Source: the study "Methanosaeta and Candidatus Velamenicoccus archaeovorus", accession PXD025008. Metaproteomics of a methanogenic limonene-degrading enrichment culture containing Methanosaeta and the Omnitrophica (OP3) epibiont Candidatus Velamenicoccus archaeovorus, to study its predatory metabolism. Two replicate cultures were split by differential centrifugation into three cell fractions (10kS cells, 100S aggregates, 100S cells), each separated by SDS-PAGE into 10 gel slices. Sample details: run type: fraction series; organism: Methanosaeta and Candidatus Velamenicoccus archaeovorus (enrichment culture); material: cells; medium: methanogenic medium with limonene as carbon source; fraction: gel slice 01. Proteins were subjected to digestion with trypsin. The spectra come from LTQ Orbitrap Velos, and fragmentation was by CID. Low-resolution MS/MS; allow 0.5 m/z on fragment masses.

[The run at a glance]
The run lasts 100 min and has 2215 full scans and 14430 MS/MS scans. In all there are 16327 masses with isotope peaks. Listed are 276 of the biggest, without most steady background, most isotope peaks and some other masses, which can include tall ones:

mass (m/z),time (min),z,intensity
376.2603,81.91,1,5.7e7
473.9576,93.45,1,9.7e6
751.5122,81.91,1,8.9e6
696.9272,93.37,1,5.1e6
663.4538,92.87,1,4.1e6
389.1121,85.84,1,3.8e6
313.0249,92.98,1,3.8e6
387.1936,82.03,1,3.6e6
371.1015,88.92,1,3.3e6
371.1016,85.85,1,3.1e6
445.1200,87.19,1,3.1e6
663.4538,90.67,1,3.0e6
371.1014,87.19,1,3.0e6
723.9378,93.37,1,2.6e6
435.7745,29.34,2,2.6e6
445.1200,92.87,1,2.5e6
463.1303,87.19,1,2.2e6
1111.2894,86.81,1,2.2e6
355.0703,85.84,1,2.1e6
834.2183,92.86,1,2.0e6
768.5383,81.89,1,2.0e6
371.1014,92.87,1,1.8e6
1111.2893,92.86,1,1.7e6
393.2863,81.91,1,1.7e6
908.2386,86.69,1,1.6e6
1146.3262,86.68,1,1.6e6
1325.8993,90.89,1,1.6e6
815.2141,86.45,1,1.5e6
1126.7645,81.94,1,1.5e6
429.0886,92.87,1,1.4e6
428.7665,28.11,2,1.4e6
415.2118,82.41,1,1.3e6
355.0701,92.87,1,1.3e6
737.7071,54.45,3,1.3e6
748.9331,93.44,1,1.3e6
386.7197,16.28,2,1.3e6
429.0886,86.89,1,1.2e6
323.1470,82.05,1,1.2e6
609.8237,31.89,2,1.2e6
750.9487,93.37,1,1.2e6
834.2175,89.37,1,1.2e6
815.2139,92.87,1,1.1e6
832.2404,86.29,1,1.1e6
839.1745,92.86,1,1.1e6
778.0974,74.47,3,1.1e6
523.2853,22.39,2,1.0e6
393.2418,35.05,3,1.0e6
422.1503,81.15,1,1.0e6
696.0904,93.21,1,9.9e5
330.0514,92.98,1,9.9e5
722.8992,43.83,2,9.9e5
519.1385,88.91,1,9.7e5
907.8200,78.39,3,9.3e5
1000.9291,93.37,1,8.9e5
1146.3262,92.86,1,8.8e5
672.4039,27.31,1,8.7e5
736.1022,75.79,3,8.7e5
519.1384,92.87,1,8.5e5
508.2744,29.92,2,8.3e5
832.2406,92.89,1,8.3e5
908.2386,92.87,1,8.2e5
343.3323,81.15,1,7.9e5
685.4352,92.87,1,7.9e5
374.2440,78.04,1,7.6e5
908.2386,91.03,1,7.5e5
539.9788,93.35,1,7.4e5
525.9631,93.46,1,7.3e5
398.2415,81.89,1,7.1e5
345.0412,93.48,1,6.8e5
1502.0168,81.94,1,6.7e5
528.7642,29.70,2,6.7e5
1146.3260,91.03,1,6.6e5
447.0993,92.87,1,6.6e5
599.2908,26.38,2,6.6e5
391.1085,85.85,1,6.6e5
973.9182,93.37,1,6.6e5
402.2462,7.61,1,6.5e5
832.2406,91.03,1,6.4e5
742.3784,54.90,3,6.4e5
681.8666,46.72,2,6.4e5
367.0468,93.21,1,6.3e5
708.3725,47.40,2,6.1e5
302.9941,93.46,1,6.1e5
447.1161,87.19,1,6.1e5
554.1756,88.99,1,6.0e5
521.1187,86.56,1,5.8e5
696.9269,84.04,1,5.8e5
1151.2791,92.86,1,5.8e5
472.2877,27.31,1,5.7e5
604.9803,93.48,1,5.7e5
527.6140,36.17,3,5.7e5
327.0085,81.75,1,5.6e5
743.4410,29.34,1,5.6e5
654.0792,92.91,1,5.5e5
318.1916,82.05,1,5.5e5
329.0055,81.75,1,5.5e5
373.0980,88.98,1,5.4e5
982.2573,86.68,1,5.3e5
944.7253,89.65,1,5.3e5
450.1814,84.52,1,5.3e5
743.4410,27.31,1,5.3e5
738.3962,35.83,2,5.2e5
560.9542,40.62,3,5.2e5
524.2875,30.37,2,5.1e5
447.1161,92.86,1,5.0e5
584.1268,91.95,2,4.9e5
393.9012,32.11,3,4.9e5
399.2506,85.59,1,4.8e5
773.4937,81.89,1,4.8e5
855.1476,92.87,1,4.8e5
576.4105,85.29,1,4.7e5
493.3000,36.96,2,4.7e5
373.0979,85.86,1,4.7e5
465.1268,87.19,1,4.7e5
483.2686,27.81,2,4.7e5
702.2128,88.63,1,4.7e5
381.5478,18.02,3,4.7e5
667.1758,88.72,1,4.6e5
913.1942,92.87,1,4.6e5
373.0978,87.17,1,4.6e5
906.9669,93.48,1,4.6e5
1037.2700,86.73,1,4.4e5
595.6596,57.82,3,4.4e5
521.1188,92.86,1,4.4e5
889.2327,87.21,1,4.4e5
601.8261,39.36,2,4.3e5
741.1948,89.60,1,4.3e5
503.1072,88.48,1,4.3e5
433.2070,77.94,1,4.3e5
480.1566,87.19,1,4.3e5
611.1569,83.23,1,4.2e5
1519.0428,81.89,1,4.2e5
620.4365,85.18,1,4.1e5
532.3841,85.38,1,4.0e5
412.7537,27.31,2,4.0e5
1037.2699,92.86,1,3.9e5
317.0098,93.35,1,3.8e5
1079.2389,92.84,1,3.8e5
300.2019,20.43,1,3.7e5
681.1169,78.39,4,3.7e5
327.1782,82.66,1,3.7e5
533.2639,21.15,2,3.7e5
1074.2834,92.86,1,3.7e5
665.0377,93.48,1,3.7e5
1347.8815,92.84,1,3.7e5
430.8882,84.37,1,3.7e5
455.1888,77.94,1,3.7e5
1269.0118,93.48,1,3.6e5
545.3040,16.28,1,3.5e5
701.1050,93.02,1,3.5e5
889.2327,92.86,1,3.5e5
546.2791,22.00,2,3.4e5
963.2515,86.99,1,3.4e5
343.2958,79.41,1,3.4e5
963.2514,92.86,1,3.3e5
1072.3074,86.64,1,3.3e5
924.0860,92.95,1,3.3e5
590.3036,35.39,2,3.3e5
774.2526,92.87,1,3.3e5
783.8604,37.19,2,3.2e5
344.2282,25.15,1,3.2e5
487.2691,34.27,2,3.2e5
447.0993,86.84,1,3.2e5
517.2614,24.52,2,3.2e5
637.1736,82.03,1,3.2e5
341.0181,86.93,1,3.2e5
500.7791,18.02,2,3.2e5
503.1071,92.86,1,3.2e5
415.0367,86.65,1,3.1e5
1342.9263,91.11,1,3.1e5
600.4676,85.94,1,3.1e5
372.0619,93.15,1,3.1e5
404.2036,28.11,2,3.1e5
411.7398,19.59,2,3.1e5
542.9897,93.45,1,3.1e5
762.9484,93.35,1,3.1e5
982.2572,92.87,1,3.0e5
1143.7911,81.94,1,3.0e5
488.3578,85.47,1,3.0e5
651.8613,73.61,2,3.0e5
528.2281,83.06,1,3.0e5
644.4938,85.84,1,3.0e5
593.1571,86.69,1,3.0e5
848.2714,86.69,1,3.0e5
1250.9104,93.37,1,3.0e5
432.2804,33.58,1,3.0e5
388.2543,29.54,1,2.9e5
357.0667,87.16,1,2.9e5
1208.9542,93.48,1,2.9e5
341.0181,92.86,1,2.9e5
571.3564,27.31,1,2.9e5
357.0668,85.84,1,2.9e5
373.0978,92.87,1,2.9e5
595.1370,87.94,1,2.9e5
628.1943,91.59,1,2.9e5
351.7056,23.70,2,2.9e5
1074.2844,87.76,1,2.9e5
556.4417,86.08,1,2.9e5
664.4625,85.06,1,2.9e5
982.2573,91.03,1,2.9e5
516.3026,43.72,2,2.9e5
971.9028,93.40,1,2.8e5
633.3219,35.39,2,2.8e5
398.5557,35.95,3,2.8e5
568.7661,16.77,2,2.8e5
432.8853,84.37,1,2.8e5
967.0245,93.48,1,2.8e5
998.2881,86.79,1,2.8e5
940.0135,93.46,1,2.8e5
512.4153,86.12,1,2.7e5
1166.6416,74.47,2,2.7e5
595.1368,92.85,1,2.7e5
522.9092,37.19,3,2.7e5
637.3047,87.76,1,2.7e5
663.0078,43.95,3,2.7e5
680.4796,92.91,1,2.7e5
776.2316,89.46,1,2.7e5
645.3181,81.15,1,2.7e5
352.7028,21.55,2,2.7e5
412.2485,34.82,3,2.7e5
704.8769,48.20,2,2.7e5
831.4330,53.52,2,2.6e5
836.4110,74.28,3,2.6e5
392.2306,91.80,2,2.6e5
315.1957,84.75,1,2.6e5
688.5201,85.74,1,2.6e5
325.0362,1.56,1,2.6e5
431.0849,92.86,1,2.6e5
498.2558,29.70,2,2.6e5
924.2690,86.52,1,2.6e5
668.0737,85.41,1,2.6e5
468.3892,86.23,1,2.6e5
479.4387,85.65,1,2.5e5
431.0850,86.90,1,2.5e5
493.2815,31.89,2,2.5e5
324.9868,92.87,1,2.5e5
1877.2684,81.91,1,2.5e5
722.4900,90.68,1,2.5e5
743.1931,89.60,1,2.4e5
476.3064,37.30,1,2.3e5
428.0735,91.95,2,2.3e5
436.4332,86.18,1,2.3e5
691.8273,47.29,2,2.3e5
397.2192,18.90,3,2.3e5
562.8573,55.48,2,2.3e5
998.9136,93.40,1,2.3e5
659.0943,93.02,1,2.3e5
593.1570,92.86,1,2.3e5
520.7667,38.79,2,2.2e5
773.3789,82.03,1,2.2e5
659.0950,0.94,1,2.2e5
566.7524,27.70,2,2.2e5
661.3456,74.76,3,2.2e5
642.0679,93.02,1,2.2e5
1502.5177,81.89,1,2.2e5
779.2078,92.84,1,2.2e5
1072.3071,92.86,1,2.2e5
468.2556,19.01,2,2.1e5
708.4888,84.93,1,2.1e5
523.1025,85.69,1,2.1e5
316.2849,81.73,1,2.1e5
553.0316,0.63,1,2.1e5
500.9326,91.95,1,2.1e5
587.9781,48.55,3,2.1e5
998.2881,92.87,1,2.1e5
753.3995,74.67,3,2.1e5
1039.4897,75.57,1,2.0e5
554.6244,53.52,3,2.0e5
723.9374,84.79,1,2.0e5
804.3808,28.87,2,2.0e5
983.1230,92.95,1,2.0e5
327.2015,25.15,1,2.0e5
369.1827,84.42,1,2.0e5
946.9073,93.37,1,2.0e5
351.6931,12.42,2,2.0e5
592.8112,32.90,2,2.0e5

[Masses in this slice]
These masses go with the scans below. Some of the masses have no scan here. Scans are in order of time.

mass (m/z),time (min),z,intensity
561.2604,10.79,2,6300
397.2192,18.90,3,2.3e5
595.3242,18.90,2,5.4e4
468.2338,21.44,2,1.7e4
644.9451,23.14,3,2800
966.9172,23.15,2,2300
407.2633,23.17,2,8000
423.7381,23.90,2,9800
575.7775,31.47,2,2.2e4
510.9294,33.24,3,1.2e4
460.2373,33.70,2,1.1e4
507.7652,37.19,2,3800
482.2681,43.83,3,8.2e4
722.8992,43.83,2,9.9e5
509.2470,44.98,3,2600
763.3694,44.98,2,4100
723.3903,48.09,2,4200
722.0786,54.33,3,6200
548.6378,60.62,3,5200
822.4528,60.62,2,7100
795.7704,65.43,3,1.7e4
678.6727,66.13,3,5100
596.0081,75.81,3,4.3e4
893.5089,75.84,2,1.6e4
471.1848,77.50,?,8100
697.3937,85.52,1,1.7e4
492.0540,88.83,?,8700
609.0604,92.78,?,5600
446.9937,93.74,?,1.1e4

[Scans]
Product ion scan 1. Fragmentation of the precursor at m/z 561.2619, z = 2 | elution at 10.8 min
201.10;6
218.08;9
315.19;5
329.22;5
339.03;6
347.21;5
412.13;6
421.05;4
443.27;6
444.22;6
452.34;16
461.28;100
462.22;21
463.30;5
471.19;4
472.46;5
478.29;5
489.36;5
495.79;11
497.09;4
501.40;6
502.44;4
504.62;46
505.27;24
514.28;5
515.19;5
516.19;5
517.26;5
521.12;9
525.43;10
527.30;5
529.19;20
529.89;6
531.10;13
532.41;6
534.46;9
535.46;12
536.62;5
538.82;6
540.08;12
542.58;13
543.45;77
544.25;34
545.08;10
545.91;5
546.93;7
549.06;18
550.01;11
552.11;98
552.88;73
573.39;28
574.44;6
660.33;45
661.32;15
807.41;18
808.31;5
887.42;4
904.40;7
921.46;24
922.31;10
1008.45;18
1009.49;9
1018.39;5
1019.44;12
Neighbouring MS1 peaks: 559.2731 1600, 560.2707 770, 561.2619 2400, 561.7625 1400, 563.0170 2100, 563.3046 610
Fragment annotation:
  218.08 y(2)
  347.21 y(3)
  573.39 y(5)
  660.33 y(6)
  807.41 y(7)
  921.46 y(8)
  461.28 y(8)^2+
  1008.45 y(9)
  504.62 y(9)^2+
  315.19 b(3)
  462.22 b(4)
  329.22 y(3)-H2O
  452.34 y(8)-H2O^2+
  495.79 y(9)-H2O^2+
  444.22 b(4)-H2O
  887.42 b(8)-NH3
  552.11 parent-H2O^2+
  463.30 b(4) 13C
  574.44 y(5) 13C
  661.32 y(6) 13C
  808.31 y(7) 13C
  922.31 y(8) 13C
  1009.49 y(9) 13C
Putative peptide: ISNM[Oxidation]SPEEAK (confidence 99%)

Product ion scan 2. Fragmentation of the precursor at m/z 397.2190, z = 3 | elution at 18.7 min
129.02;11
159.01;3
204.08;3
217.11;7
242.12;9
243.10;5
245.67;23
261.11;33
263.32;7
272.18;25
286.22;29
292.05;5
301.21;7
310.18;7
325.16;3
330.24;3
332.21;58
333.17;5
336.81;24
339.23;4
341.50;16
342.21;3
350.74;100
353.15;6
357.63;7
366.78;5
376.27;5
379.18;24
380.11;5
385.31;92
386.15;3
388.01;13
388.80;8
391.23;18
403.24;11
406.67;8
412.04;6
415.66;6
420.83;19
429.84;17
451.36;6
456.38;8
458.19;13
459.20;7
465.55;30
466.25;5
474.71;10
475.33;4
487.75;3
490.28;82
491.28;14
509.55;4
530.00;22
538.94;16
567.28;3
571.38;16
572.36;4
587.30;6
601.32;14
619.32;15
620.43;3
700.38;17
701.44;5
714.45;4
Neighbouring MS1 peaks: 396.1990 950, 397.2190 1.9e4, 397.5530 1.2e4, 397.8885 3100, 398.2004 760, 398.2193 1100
Fragment annotation:
  204.08 y(2)
  261.11 y(3)
  332.21 y(4)
  403.24 y(5)
  490.28 y(6)
  245.67 y(6)^2+
  619.32 y(7)
  310.18 y(7)^2+
  366.78 y(8)^2+
  474.71 y(10)^2+
  538.94 y(11)^2+
  242.12 b(2)
  458.19 b(4)
  571.38 b(5)
  286.22 b(5)^2+
  700.38 b(6)
  350.74 b(6)^2+
  429.84 b(8)^2+
  465.55 b(9)^2+
  601.32 y(7)-H2O
  420.83 b(8)-H2O^2+
  456.38 b(9)-H2O^2+
  385.31 y(5)-H2O or b(7)-H2O^2+
  391.23 parent-H2O^3+
  491.28 y(6) 13C
  572.36 b(5) 13C
  620.43 y(7) 13C
  701.44 b(6) 13C
Putative peptide: LKSELESAAGGK (confidence 99%)

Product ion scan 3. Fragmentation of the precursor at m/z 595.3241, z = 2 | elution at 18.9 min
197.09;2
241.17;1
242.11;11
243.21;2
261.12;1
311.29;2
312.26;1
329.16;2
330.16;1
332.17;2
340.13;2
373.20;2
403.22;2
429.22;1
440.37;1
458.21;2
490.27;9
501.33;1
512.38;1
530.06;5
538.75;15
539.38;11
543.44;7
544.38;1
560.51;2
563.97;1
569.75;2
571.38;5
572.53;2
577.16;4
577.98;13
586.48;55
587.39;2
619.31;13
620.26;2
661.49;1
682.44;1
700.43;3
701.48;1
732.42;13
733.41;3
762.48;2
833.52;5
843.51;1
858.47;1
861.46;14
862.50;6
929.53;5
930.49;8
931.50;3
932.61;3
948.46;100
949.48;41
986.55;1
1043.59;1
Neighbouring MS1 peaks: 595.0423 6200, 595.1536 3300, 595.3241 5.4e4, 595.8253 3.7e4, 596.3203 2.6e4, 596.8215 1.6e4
The same neutral mass as scan 2, in a different charge state and at about the same time. Recurring here: scan 2's b(4), b(5), b(6), y(4), y(5), y(6), y(7) and y(11)^2+.
Fragment annotation:
  332.17 y(4)
  403.22 y(5)
  490.27 y(6)
  619.31 y(7)
  732.42 y(8)
  861.46 y(9)
  948.46 y(10)
  538.75 y(11)^2+
  242.11 b(2)
  329.16 b(3)
  458.21 b(4)
  571.38 b(5)
  700.43 b(6)
  858.47 b(8)
  929.53 b(9)
  986.55 b(10)
  1043.59 b(11)
  930.49 y(10)-H2O
  311.29 b(3)-H2O
  543.44 a(5)
  586.48 parent-H2O^2+
  572.53 b(5) 13C
  620.26 y(7) 13C
  701.48 b(6) 13C
  733.41 y(8) 13C
  862.50 y(9) 13C
  949.48 y(10) 13C
Putative peptide: LKSELESAAGGK (confidence 99%)

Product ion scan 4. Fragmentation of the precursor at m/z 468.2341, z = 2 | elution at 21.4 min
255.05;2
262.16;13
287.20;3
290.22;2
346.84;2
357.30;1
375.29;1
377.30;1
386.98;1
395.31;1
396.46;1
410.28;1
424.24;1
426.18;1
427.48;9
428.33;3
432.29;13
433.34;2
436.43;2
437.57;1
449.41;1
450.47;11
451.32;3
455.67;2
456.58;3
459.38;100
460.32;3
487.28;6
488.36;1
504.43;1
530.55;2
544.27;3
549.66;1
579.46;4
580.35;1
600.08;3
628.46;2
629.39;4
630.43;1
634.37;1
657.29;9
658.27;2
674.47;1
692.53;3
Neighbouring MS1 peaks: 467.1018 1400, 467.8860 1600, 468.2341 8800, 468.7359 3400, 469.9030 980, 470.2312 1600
Fragment annotation:
  262.16 y(2)
  432.29 y(4)
  579.46 y(5)
  692.53 y(6)
  346.84 y(6)^2+
  487.28 b(4)-NH3
  544.27 b(5)-NH3
  657.29 b(6)-NH3
  459.38 parent-H2O^2+
  433.34 y(4) 13C
  488.36 b(4)-NH3 13C
  580.35 y(5) 13C
  658.27 b(6)-NH3 13C
Putative peptide: QDLM[Oxidation]GISR (confidence 99%)

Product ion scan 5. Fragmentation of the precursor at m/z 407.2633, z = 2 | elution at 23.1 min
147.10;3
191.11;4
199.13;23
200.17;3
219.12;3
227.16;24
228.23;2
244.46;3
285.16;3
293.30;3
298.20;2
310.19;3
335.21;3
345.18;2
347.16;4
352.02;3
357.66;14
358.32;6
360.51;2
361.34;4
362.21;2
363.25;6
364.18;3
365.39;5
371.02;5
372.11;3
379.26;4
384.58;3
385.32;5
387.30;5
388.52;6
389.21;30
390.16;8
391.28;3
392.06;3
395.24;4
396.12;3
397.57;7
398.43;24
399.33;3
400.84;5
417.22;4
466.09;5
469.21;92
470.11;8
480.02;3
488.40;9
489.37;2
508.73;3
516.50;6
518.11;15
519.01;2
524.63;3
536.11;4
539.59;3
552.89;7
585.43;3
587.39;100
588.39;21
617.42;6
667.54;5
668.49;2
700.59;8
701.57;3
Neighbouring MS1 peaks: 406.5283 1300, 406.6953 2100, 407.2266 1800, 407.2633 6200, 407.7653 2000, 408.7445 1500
Fragment annotation:
  147.10 y(1)
  388.52 y(3)
  516.50 y(4)
  587.39 y(5)
  700.59 y(6)
  227.16 b(2)
  539.59 b(5)
  667.54 b(6)
  199.13 a(2)
  398.43 parent-H2O^2+
  588.39 y(5) 13C
  668.49 b(6) 13C
  701.57 y(6) 13C
Putative peptide: ILAQLQK (confidence 75%)

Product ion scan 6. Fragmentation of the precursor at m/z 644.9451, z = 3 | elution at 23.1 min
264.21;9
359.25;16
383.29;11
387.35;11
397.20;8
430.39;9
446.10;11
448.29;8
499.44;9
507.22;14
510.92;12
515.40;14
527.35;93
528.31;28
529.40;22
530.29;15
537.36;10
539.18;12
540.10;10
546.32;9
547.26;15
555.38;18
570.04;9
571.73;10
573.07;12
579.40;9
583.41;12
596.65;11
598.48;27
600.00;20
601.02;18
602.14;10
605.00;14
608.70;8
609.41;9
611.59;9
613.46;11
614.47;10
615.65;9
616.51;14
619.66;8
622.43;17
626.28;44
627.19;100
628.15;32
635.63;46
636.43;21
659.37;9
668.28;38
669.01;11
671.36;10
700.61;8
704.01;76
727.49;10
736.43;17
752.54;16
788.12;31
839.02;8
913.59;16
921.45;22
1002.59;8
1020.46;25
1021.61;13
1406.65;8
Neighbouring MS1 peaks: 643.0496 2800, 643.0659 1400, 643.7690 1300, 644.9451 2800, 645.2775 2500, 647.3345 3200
Fragment annotation:
  359.25 y(3)
  430.39 y(4)
  527.35 y(5)
  264.21 y(5)^2+
  598.48 y(6)
  727.49 y(7)
  913.59 y(9)
  736.43 b(6)
  397.20 b(7)^2+
  921.45 b(9)
  1020.46 b(10)
  510.92 b(10)^2+
  668.28 b(13)^2+
  1406.65 b(14)
  704.01 b(14)^2+
  752.54 b(15)^2+
  788.12 b(16)^2+
  659.37 b(13)-H2O^2+
  528.31 y(5) 13C
  1021.61 b(10) 13C
Putative peptide: M[Oxidation]SQEDEGGAVGEEAPAPSR (confidence 90%)

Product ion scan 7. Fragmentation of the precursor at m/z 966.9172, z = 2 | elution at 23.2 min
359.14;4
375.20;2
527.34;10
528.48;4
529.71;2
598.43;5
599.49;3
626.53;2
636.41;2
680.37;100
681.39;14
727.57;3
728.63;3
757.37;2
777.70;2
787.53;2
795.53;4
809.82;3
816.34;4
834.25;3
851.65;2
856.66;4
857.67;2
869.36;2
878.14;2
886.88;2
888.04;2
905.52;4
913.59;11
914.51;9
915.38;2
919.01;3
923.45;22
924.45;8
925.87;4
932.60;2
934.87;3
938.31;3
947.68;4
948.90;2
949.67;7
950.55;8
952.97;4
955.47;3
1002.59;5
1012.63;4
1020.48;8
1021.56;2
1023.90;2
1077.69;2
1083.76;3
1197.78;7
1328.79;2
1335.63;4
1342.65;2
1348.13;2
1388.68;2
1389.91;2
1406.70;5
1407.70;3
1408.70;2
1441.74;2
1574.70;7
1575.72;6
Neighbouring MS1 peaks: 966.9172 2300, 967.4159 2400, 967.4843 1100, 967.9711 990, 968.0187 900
The same neutral mass as scan 6, at another charge and at about the same time. The peaks in common include that scan's b(10), b(14), y(5), y(6), y(7) and y(9).
Fragment annotation:
  527.34 y(5)
  598.43 y(6)
  727.57 y(7)
  856.66 y(8)
  913.59 y(9)
  1012.63 y(10)
  1083.76 y(11)
  1197.78 y(13)
  1020.48 b(10)
  1335.63 b(13)
  1406.70 b(14)
  1574.70 b(16)
  1002.59 b(10)-H2O
  1388.68 b(14)-H2O
  528.48 y(5) 13C
  857.67 y(8) 13C
  1021.56 b(10) 13C
  1407.70 b(14) 13C
  1575.72 b(16) 13C
Putative peptide: M[Oxidation]SQEDEGGAVGEEAPAPSR (confidence 99%)

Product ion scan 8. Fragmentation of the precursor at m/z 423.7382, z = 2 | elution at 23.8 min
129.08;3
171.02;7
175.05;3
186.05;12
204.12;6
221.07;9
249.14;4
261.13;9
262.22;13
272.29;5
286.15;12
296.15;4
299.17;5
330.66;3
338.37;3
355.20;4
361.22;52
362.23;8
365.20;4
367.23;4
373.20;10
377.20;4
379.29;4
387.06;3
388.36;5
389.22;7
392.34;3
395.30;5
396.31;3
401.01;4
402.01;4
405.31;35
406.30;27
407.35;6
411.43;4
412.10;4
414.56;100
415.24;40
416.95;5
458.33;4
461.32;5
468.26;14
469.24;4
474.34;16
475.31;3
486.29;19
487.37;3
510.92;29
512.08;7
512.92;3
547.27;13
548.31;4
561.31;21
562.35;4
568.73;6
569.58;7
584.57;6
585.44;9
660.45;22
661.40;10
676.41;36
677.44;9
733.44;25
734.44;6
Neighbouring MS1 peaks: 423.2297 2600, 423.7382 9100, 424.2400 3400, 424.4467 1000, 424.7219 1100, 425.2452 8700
Fragment annotation:
  175.05 y(1)
  262.22 y(2)
  361.22 y(3)
  474.34 y(4)
  561.31 y(5)
  676.41 y(6)
  733.44 y(7)
  286.15 b(3)
  373.20 b(4)
  486.29 b(5)
  585.44 b(6)
  355.20 b(4)-H2O
  468.26 b(5)-H2O
  458.33 a(5)
  414.56 parent-H2O^2+
  362.23 y(3) 13C
  469.24 b(5)-H2O 13C
  475.31 y(4) 13C
  487.37 b(5) 13C
  562.35 y(5) 13C
  677.44 y(6) 13C
  734.44 y(7) 13C
Putative peptide: LGDSIVSR (confidence 99%)

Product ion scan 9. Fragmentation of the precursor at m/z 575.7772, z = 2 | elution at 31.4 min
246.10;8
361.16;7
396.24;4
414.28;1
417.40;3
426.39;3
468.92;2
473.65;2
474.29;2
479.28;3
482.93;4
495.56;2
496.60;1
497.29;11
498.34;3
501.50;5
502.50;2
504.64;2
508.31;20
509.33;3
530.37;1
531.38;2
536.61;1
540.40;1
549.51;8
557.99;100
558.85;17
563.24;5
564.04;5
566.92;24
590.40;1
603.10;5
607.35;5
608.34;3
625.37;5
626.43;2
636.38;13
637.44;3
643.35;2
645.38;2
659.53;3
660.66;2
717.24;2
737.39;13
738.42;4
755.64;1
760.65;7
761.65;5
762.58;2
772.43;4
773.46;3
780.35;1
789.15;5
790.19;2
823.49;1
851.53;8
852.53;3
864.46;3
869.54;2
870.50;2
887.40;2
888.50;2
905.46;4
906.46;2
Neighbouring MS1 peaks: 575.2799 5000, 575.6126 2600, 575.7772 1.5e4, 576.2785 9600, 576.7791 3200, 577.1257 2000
Fragment annotation:
  246.10 y(2)
  361.16 y(3)
  508.31 y(4)
  636.38 y(5)
  737.39 y(6)
  851.53 y(7)
  426.39 y(7)^2+
  482.93 y(8)^2+
  905.46 b(8)
  396.24 b(4)-H2O
  497.29 b(5)-H2O
  625.37 b(6)-H2O
  772.43 b(7)-H2O
  566.92 parent-H2O^2+
  509.33 y(4) 13C
  626.43 b(6)-H2O 13C
  637.44 y(5) 13C
  738.42 y(6) 13C
  852.53 y(7) 13C
  906.46 b(8) 13C
Putative peptide: EGLNTQFDAR (confidence 99%)

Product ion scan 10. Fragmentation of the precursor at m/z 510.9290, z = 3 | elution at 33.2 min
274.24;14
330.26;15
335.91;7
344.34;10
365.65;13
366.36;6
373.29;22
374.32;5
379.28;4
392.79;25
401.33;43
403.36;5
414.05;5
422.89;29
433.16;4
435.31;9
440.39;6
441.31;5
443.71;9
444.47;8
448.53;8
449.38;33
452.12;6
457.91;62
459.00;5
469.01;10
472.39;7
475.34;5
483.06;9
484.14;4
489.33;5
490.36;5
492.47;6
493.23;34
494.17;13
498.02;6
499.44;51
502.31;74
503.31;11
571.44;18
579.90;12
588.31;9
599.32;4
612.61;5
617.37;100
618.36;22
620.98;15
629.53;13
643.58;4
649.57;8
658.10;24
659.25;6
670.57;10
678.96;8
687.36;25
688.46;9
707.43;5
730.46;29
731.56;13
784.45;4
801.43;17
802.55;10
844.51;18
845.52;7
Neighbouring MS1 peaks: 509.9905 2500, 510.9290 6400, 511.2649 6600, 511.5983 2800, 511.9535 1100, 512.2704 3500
Fragment annotation:
  274.24 y(2)
  373.29 y(3)
  502.31 y(4)
  617.37 y(5)
  730.46 y(6)
  365.65 y(6)^2+
  844.51 y(7)
  422.89 y(7)^2+
  472.39 y(8)^2+
  658.10 y(11)^2+
  588.31 b(5)
  687.36 b(6)
  344.34 b(6)^2+
  801.43 b(7)
  401.33 b(7)^2+
  457.91 b(8)^2+
  579.90 b(10)^2+
  629.53 b(11)^2+
  678.96 b(12)^2+
  599.32 y(5)-H2O
  374.32 y(3) 13C
  503.31 y(4) 13C
  618.36 y(5) 13C
  688.46 b(6) 13C
  731.56 y(6) 13C
  802.55 b(7) 13C
  845.52 y(7) 13C
Putative peptide: TDKENVNLDEVVR (confidence 99%)

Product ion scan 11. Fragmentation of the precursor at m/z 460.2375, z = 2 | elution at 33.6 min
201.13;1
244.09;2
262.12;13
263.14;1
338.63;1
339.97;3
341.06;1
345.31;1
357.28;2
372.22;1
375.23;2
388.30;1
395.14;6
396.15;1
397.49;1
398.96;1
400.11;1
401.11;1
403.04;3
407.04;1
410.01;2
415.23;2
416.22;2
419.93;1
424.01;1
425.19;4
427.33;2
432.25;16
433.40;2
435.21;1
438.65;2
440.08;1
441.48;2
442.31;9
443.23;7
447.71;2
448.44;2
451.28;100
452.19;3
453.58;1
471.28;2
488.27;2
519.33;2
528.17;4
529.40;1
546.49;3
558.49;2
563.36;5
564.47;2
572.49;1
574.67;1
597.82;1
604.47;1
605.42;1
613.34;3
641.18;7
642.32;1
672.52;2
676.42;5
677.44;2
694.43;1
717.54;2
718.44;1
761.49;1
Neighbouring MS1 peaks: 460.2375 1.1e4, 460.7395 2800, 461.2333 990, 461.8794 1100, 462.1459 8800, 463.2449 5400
Compared with scan 4, this peptide measures about 15.99 Da lighter. The peaks in common include that scan's y(2) and y(4). Shifted by that mass: that scan's y(5) to 563.36, y(6) to 676.42.
Fragment annotation:
  262.12 y(2)
  432.25 y(4)
  563.36 y(5)
  676.42 y(6)
  415.23 y(4)-NH3
  339.97 b(3)-NH3
  528.17 b(5)-NH3
  641.18 b(6)-NH3
  451.28 parent-H2O^2+
  433.40 y(4) 13C
  564.47 y(5) 13C
  642.32 b(6)-NH3 13C
  677.44 y(6) 13C
Putative peptide: QDLMGISR (confidence 99%)

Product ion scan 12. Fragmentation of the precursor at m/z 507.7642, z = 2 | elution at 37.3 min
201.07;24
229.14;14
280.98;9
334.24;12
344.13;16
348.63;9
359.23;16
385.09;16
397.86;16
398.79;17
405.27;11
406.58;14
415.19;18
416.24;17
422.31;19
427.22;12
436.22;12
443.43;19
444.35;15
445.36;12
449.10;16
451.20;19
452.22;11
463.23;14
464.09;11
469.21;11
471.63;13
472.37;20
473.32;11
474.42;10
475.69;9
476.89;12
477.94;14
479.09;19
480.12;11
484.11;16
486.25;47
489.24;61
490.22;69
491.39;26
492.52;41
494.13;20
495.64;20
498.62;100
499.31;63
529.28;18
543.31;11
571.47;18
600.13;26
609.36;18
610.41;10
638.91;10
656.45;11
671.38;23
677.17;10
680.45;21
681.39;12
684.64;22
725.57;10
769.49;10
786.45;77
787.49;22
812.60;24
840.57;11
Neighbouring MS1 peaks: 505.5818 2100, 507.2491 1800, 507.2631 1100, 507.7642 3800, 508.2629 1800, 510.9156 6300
Fragment annotation:
  486.25 y(4)
  671.38 y(6)
  786.45 y(7)
  229.14 b(2)
  344.13 b(3)
  415.19 b(4)
  529.28 b(5)
  201.07 a(2)
  498.62 parent-H2O^2+
  787.49 y(7) 13C
Putative peptide: DLDANPLTR (confidence 98%)

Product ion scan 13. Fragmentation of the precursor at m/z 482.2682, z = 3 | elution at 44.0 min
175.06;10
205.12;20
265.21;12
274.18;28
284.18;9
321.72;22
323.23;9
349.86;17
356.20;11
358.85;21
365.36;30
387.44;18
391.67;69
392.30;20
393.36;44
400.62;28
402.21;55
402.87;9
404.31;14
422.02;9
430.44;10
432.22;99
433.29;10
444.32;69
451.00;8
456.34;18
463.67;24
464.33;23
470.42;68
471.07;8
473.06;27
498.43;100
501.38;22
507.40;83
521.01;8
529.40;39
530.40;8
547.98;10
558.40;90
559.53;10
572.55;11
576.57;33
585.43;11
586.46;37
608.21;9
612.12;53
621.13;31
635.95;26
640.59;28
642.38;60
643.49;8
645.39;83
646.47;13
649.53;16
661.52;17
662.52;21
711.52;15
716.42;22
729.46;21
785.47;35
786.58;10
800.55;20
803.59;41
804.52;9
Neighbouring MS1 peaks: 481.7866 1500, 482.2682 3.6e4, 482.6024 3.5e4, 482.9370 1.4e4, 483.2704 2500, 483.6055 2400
Fragment annotation:
  175.06 y(1)
  274.18 y(2)
  387.44 y(3)
  501.38 y(4)
  558.40 y(5)
  645.39 y(6)
  323.23 y(6)^2+
  716.42 y(7)
  358.85 y(7)^2+
  803.59 y(8)
  402.21 y(8)^2+
  507.40 y(10)^2+
  585.43 y(12)^2+
  621.13 y(13)^2+
  649.53 y(14)^2+
  205.12 b(2)
  432.22 b(5)
  642.38 b(7)
  321.72 b(7)^2+
  729.46 b(8)
  365.36 b(8)^2+
  444.32 b(10)^2+
  473.06 b(11)^2+
  586.46 b(13)^2+
  635.95 b(14)^2+
  521.01 b(12)-H2O^2+
  433.29 b(5) 13C
  559.53 y(5) 13C
  643.49 b(7) 13C
  646.47 y(6) 13C
  804.52 y(8) 13C
Putative peptide: FGAGVPISASGNIVR (confidence 99%)

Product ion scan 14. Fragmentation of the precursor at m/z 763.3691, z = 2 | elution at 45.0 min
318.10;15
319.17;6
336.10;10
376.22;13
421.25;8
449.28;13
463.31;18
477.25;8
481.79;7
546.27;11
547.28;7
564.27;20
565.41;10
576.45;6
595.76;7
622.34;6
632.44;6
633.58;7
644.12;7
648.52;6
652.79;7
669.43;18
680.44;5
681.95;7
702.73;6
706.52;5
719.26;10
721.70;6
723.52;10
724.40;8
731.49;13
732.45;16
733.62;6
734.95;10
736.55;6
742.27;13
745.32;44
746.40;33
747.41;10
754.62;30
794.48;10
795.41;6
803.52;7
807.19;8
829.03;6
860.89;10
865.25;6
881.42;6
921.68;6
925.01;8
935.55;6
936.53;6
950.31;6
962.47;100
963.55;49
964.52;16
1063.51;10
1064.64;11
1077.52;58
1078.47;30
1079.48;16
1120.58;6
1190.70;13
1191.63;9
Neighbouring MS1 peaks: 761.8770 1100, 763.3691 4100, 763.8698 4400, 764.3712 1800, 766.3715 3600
Fragment annotation:
  463.31 y(5)
  576.45 y(6)
  794.48 y(8)
  962.47 y(10)
  481.79 y(10)^2+
  1077.52 y(11)
  1190.70 y(12)
  669.43 y(13)^2+
  336.10 b(3)
  449.28 b(4)
  564.27 b(5)
  732.45 b(7)
  803.52 b(8)
  950.31 b(9)
  1063.51 b(10)
  1120.58 b(11)
  318.10 b(3)-H2O
  546.27 b(5)-H2O
  421.25 a(4)
  754.62 parent-H2O^2+
  565.41 b(5) 13C
  733.62 b(7) 13C
  795.41 y(8) 13C
  963.55 y(10) 13C
  1078.47 y(11) 13C
  1191.63 y(12) 13C
Putative peptide: STFIDPAAM[Oxidation]IGSGSR (confidence 99%)

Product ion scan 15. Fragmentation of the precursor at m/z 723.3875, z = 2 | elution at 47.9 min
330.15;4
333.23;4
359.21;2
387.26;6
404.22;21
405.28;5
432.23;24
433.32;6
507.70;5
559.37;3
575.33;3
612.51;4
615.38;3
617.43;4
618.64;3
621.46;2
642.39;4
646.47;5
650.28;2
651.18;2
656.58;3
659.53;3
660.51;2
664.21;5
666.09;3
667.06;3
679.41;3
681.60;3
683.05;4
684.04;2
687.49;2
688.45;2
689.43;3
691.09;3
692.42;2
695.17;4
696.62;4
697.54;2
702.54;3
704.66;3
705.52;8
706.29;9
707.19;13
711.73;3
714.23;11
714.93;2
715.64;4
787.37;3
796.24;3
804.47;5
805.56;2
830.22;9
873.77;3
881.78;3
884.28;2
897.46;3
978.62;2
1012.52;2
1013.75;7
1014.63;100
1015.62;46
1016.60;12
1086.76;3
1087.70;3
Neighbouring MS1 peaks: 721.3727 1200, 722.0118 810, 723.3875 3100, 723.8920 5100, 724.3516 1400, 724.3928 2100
Compared with scan 13, the neutral mass is about 0.98 Da heavier. The peaks in common include that scan's b(5), b(7) and y(3).
Fragment annotation:
  387.26 y(3)
  559.37 y(5)
  646.47 y(6)
  804.47 y(8)
  1014.63 y(10)
  333.23 b(4)
  432.23 b(5)
  642.39 b(7)
  404.22 a(5)
  714.23 parent-H2O^2+
  433.32 b(5) 13C
  805.56 y(8) 13C
  1015.62 y(10) 13C
Putative peptide: FGAGVPISASGN[Deamidated]IVR (confidence 95%)

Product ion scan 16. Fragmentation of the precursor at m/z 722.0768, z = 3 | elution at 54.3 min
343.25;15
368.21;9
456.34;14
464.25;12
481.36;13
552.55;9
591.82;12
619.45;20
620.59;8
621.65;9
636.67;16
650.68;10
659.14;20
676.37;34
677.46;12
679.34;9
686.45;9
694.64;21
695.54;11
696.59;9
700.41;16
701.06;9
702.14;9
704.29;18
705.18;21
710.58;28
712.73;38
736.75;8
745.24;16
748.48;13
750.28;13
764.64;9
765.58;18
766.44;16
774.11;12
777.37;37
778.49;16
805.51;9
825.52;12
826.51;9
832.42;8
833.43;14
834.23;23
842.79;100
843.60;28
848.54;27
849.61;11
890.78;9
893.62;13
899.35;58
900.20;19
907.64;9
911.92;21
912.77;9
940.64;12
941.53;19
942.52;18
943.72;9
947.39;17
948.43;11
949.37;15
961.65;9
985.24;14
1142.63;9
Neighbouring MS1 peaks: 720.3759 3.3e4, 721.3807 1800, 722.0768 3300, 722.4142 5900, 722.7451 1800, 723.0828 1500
Fragment annotation:
  343.25 y(3)
  456.34 y(4)
  619.45 y(5)
  676.37 y(6)
  777.37 y(7)
  848.54 y(8)
  961.65 y(9)
  636.67 y(12)^2+
  700.41 y(13)^2+
  750.28 y(14)^2+
  842.79 y(16)^2+
  899.35 y(17)^2+
  368.21 b(4)
  481.36 b(5)
  765.58 b(8)
  893.62 b(9)
  659.14 b(13)^2+
  694.64 b(14)^2+
  745.24 b(15)^2+
  911.92 b(18)^2+
  947.39 b(19)^2+
  748.48 b(8)-NH3
  620.59 y(5) 13C
  677.46 y(6) 13C
  778.49 y(7) 13C
  849.61 y(8) 13C
Putative peptide: GPNVLGQVKPNVLATGYLAPR (confidence 99%)

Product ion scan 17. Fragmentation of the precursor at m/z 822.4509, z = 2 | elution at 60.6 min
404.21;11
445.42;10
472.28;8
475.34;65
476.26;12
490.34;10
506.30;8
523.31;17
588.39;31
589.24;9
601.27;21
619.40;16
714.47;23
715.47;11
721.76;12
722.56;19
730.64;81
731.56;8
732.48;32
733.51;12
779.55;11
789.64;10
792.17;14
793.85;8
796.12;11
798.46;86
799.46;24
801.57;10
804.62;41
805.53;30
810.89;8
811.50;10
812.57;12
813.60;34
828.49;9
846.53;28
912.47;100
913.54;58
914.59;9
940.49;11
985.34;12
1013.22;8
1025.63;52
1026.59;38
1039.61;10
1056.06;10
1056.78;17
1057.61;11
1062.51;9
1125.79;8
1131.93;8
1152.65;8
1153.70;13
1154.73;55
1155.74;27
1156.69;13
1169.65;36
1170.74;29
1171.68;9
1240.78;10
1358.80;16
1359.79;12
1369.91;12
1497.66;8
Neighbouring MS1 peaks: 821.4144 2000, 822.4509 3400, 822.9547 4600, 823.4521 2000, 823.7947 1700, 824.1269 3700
Fragment annotation:
  404.21 y(3)
  475.34 y(4)
  588.39 y(5)
  798.46 y(7)
  912.47 y(8)
  1025.63 y(9)
  1154.73 y(10)
  1358.80 y(12)
  730.64 y(13)^2+
  490.34 b(5)
  619.40 b(6)
  732.48 b(7)
  846.53 b(8)
  1056.78 b(10)
  1169.65 b(11)
  1240.78 b(12)
  1369.91 b(13)
  472.28 b(5)-H2O
  714.47 b(7)-H2O
  828.49 b(8)-H2O
  1039.61 b(10)-NH3
  1152.65 b(11)-NH3
  813.60 parent-H2O^2+
  476.26 y(4) 13C
  589.24 y(5) 13C
  715.47 b(7)-H2O 13C
  733.51 b(7) 13C
  799.46 y(7) 13C
  913.54 y(8) 13C
  1026.59 y(9) 13C
  1057.61 b(10) 13C
  1155.74 y(10) 13C
  1170.74 b(11) 13C
  1359.79 y(12) 13C
Putative peptide: ALTGFEINPIIAEQK (confidence 99%)

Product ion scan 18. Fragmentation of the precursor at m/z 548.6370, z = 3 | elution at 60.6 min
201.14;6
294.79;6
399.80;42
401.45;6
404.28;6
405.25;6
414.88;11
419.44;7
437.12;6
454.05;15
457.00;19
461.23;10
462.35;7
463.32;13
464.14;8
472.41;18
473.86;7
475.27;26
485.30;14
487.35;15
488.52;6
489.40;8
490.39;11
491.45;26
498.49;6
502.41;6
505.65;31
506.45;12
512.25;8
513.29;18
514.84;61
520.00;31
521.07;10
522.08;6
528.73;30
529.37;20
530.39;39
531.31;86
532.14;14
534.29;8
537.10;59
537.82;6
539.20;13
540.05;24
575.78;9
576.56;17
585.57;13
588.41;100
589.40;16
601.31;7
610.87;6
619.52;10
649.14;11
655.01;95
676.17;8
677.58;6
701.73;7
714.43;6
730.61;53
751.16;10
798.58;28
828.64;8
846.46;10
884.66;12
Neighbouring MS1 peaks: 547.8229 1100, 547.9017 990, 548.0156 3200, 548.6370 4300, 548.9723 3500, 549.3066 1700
The same neutral mass as scan 17, at another charge and at about the same time. The peaks in common include that scan's b(5), b(6), b(8), y(3), y(4), y(5), y(7) and y(13)^2+.
Fragment annotation:
  404.28 y(3)
  475.27 y(4)
  588.41 y(5)
  294.79 y(5)^2+
  798.58 y(7)
  399.80 y(7)^2+
  457.00 y(8)^2+
  513.29 y(9)^2+
  730.61 y(13)^2+
  490.39 b(5)
  619.52 b(6)
  846.46 b(8)
  528.73 b(10)^2+
  585.57 b(11)^2+
  601.31 b(6)-H2O
  714.43 b(7)-H2O
  414.88 b(8)-H2O^2+
  463.32 b(9)-H2O^2+
  520.00 b(10)-H2O^2+
  576.56 b(11)-H2O^2+
  472.41 b(9)^2+ or b(5)-H2O
  589.40 y(5) 13C
Putative peptide: ALTGFEINPIIAEQK (confidence 99%)

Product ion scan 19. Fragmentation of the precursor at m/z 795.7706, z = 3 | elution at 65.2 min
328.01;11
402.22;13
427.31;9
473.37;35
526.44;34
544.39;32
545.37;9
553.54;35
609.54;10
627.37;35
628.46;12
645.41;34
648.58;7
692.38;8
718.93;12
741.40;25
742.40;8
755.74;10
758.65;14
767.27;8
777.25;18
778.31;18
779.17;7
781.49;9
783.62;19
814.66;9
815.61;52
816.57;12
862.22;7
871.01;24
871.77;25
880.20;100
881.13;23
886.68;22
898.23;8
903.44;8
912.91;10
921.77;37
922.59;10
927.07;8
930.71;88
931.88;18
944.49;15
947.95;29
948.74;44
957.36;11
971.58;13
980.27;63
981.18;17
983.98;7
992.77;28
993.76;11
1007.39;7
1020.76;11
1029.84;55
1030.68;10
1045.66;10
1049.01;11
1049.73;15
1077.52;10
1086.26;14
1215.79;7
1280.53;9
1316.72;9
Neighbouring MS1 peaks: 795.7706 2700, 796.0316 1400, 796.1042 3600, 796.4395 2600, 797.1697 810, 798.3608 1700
Fragment annotation:
  402.22 y(3)
  473.37 y(4)
  544.39 y(5)
  645.41 y(6)
  758.65 y(7)
  815.61 y(8)
  886.68 y(9)
  880.20 y(19)^2+
  930.71 y(20)^2+
  980.27 y(21)^2+
  1029.84 y(22)^2+
  1086.26 y(23)^2+
  427.31 b(4)
  526.44 b(5)
  627.37 b(6)
  814.66 b(18)^2+
  921.77 b(20)^2+
  957.36 b(21)^2+
  992.77 b(22)^2+
  1049.01 b(23)^2+
  1020.76 y(22)-H2O^2+
  609.54 b(6)-H2O
  648.58 b(14)-H2O^2+
  862.22 b(19)-H2O^2+
  741.40 y(7)-NH3 or b(16)-H2O^2+
  871.01 b(19)^2+ or y(19)-H2O^2+
  545.37 y(5) 13C
  816.57 y(8) 13C
Putative peptide: TLIVVTPSTDAGTGSVAGLTAALNR (confidence 99%)

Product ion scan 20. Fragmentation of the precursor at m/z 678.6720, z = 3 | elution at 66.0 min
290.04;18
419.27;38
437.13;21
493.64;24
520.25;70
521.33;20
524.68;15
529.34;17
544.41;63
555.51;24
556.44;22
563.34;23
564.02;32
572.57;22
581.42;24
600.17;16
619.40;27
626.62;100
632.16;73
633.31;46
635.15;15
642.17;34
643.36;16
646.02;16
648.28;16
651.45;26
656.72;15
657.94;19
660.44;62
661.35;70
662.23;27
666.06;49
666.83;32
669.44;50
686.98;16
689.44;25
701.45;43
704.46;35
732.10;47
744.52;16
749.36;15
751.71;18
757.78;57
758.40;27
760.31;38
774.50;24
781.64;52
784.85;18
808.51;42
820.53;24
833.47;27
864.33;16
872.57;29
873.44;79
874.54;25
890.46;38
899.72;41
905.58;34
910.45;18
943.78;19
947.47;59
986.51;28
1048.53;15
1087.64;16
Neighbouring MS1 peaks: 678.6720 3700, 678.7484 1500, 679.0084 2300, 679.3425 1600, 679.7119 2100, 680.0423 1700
Fragment annotation:
  290.04 y(2)
  419.27 y(3)
  520.25 y(4)
  633.31 y(5)
  704.46 y(6)
  833.47 y(7)
  890.46 y(8)
  947.47 y(9)
  1048.53 y(10)
  524.68 y(10)^2+
  581.42 y(11)^2+
  689.44 b(6)
  760.31 b(7)
  873.44 b(8)
  986.51 b(9)
  1087.64 b(10)
  544.41 b(10)^2+
  666.06 b(13)^2+
  701.45 b(14)^2+
  757.78 b(15)^2+
  808.51 b(16)^2+
  564.02 b(11)-H2O^2+
  521.33 y(4) 13C
  874.54 b(8) 13C
Putative peptide: AM[Oxidation]IEDIAILTGGEAITEDR (confidence 99%)

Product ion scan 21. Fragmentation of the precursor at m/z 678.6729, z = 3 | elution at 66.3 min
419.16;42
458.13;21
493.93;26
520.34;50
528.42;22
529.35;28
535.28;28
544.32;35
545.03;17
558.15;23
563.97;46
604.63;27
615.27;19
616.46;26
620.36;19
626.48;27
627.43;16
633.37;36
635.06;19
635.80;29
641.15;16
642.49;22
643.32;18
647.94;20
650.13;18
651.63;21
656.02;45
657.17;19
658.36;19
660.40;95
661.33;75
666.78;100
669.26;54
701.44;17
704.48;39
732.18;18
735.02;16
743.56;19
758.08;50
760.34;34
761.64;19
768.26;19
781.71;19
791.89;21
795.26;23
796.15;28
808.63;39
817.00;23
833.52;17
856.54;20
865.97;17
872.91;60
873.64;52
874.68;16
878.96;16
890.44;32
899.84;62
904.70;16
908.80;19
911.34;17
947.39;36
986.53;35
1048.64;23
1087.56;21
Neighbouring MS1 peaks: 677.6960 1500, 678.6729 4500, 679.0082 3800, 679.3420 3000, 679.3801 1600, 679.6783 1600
The same precursor as scan 20 and at about the same time. Shared peaks include scan 20's y(3), y(4), y(5), y(6), y(7), y(8), y(9) and y(10).
Fragment annotation:
  419.16 y(3)
  520.34 y(4)
  633.37 y(5)
  704.48 y(6)
  833.52 y(7)
  890.44 y(8)
  947.39 y(9)
  1048.64 y(10)
  908.80 y(17)^2+
  760.34 b(7)
  986.53 b(9)
  493.93 b(9)^2+
  1087.56 b(10)
  544.32 b(10)^2+
  701.44 b(14)^2+
  758.08 b(15)^2+
  808.63 b(16)^2+
  872.91 b(17)^2+
  563.97 b(11)-H2O^2+
Putative peptide: AM[Oxidation]IEDIAILTGGEAITEDR (confidence 99%)

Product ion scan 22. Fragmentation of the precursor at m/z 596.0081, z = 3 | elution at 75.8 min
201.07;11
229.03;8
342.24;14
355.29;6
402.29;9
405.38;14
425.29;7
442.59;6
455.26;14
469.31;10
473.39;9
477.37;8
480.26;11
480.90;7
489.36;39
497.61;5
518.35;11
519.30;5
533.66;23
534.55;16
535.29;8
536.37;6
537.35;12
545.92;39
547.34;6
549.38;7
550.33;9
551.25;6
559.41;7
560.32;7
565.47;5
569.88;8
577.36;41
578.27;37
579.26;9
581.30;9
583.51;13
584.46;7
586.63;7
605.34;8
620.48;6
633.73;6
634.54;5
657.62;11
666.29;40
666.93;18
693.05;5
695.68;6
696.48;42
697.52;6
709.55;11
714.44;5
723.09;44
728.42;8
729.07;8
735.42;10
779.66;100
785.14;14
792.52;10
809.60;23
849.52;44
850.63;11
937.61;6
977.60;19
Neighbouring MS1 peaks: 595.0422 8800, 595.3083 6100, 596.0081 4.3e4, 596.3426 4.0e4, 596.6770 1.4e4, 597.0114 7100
Fragment annotation:
  402.29 y(4)
  473.39 y(5)
  620.48 y(6)
  735.42 y(7)
  792.52 y(8)
  849.52 y(9)
  425.29 y(9)^2+
  977.60 y(10)
  489.36 y(10)^2+
  545.92 y(11)^2+
  666.29 y(13)^2+
  723.09 y(14)^2+
  779.66 y(15)^2+
  342.24 b(3)
  583.51 b(5)
  696.48 b(6)
  809.60 b(7)
  937.61 b(8)
  469.31 b(8)^2+
  693.05 b(13)^2+
  728.42 b(14)^2+
  785.14 b(15)^2+
  480.26 y(10)-H2O^2+
  565.47 b(5)-H2O
  455.26 b(4) or y(5)-H2O
  657.62 b(12)^2+ or y(13)-H2O^2+
  584.46 b(5) 13C
  697.52 b(6) 13C
  850.63 y(9) 13C
Putative peptide: DILIQLLQGGDFAALAK (confidence 99%)

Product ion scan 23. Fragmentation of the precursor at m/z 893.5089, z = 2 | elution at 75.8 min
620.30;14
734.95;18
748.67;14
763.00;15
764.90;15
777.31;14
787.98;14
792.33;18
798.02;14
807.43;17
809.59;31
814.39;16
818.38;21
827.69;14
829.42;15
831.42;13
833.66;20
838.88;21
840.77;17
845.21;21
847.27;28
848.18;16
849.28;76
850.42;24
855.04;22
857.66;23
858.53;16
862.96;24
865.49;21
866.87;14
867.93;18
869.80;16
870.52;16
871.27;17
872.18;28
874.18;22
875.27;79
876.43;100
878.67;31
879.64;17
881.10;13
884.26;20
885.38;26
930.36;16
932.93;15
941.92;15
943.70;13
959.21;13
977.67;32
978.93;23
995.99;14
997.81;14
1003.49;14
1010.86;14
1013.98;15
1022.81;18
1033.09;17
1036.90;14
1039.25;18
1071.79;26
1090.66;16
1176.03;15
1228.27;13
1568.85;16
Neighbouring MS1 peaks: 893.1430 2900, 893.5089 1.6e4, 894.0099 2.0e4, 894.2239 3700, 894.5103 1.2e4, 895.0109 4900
The same neutral mass as scan 22, at another charge and at about the same time. Shared peaks include scan 22's b(7), y(6), y(8), y(9) and y(10).
Fragment annotation:
  620.30 y(6)
  792.33 y(8)
  849.28 y(9)
  977.67 y(10)
  1090.66 y(11)
  809.59 b(7)
  1568.85 b(15)
  831.42 y(9)-H2O
  850.42 y(9) 13C
Putative peptide: DILIQLLQGGDFAALAK (confidence 90%)

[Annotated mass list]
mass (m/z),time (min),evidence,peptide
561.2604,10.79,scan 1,ISNM[Oxidation]SPEEAK
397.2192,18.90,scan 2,LKSELESAAGGK
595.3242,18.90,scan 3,LKSELESAAGGK
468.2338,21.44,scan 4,QDLM[Oxidation]GISR
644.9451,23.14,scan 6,M[Oxidation]SQEDEGGAVGEEAPAPSR
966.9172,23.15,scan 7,M[Oxidation]SQEDEGGAVGEEAPAPSR
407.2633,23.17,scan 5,ILAQLQK (uncertain)
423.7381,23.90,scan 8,LGDSIVSR
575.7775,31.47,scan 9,EGLNTQFDAR
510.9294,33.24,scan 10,TDKENVNLDEVVR
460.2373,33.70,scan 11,QDLMGISR
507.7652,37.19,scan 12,DLDANPLTR
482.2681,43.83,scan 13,FGAGVPISASGNIVR
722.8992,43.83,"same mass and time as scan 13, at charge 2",FGAGVPISASGNIVR
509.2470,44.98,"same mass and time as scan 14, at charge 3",STFIDPAAM[Oxidation]IGSGSR
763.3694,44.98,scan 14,STFIDPAAM[Oxidation]IGSGSR
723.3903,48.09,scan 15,FGAGVPISASGN[Deamidated]IVR
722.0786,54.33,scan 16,GPNVLGQVKPNVLATGYLAPR
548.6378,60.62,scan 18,ALTGFEINPIIAEQK
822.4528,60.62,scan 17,ALTGFEINPIIAEQK
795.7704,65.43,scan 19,TLIVVTPSTDAGTGSVAGLTAALNR
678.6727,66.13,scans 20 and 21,AM[Oxidation]IEDIAILTGGEAITEDR
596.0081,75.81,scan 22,DILIQLLQGGDFAALAK
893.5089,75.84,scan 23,DILIQLLQGGDFAALAK
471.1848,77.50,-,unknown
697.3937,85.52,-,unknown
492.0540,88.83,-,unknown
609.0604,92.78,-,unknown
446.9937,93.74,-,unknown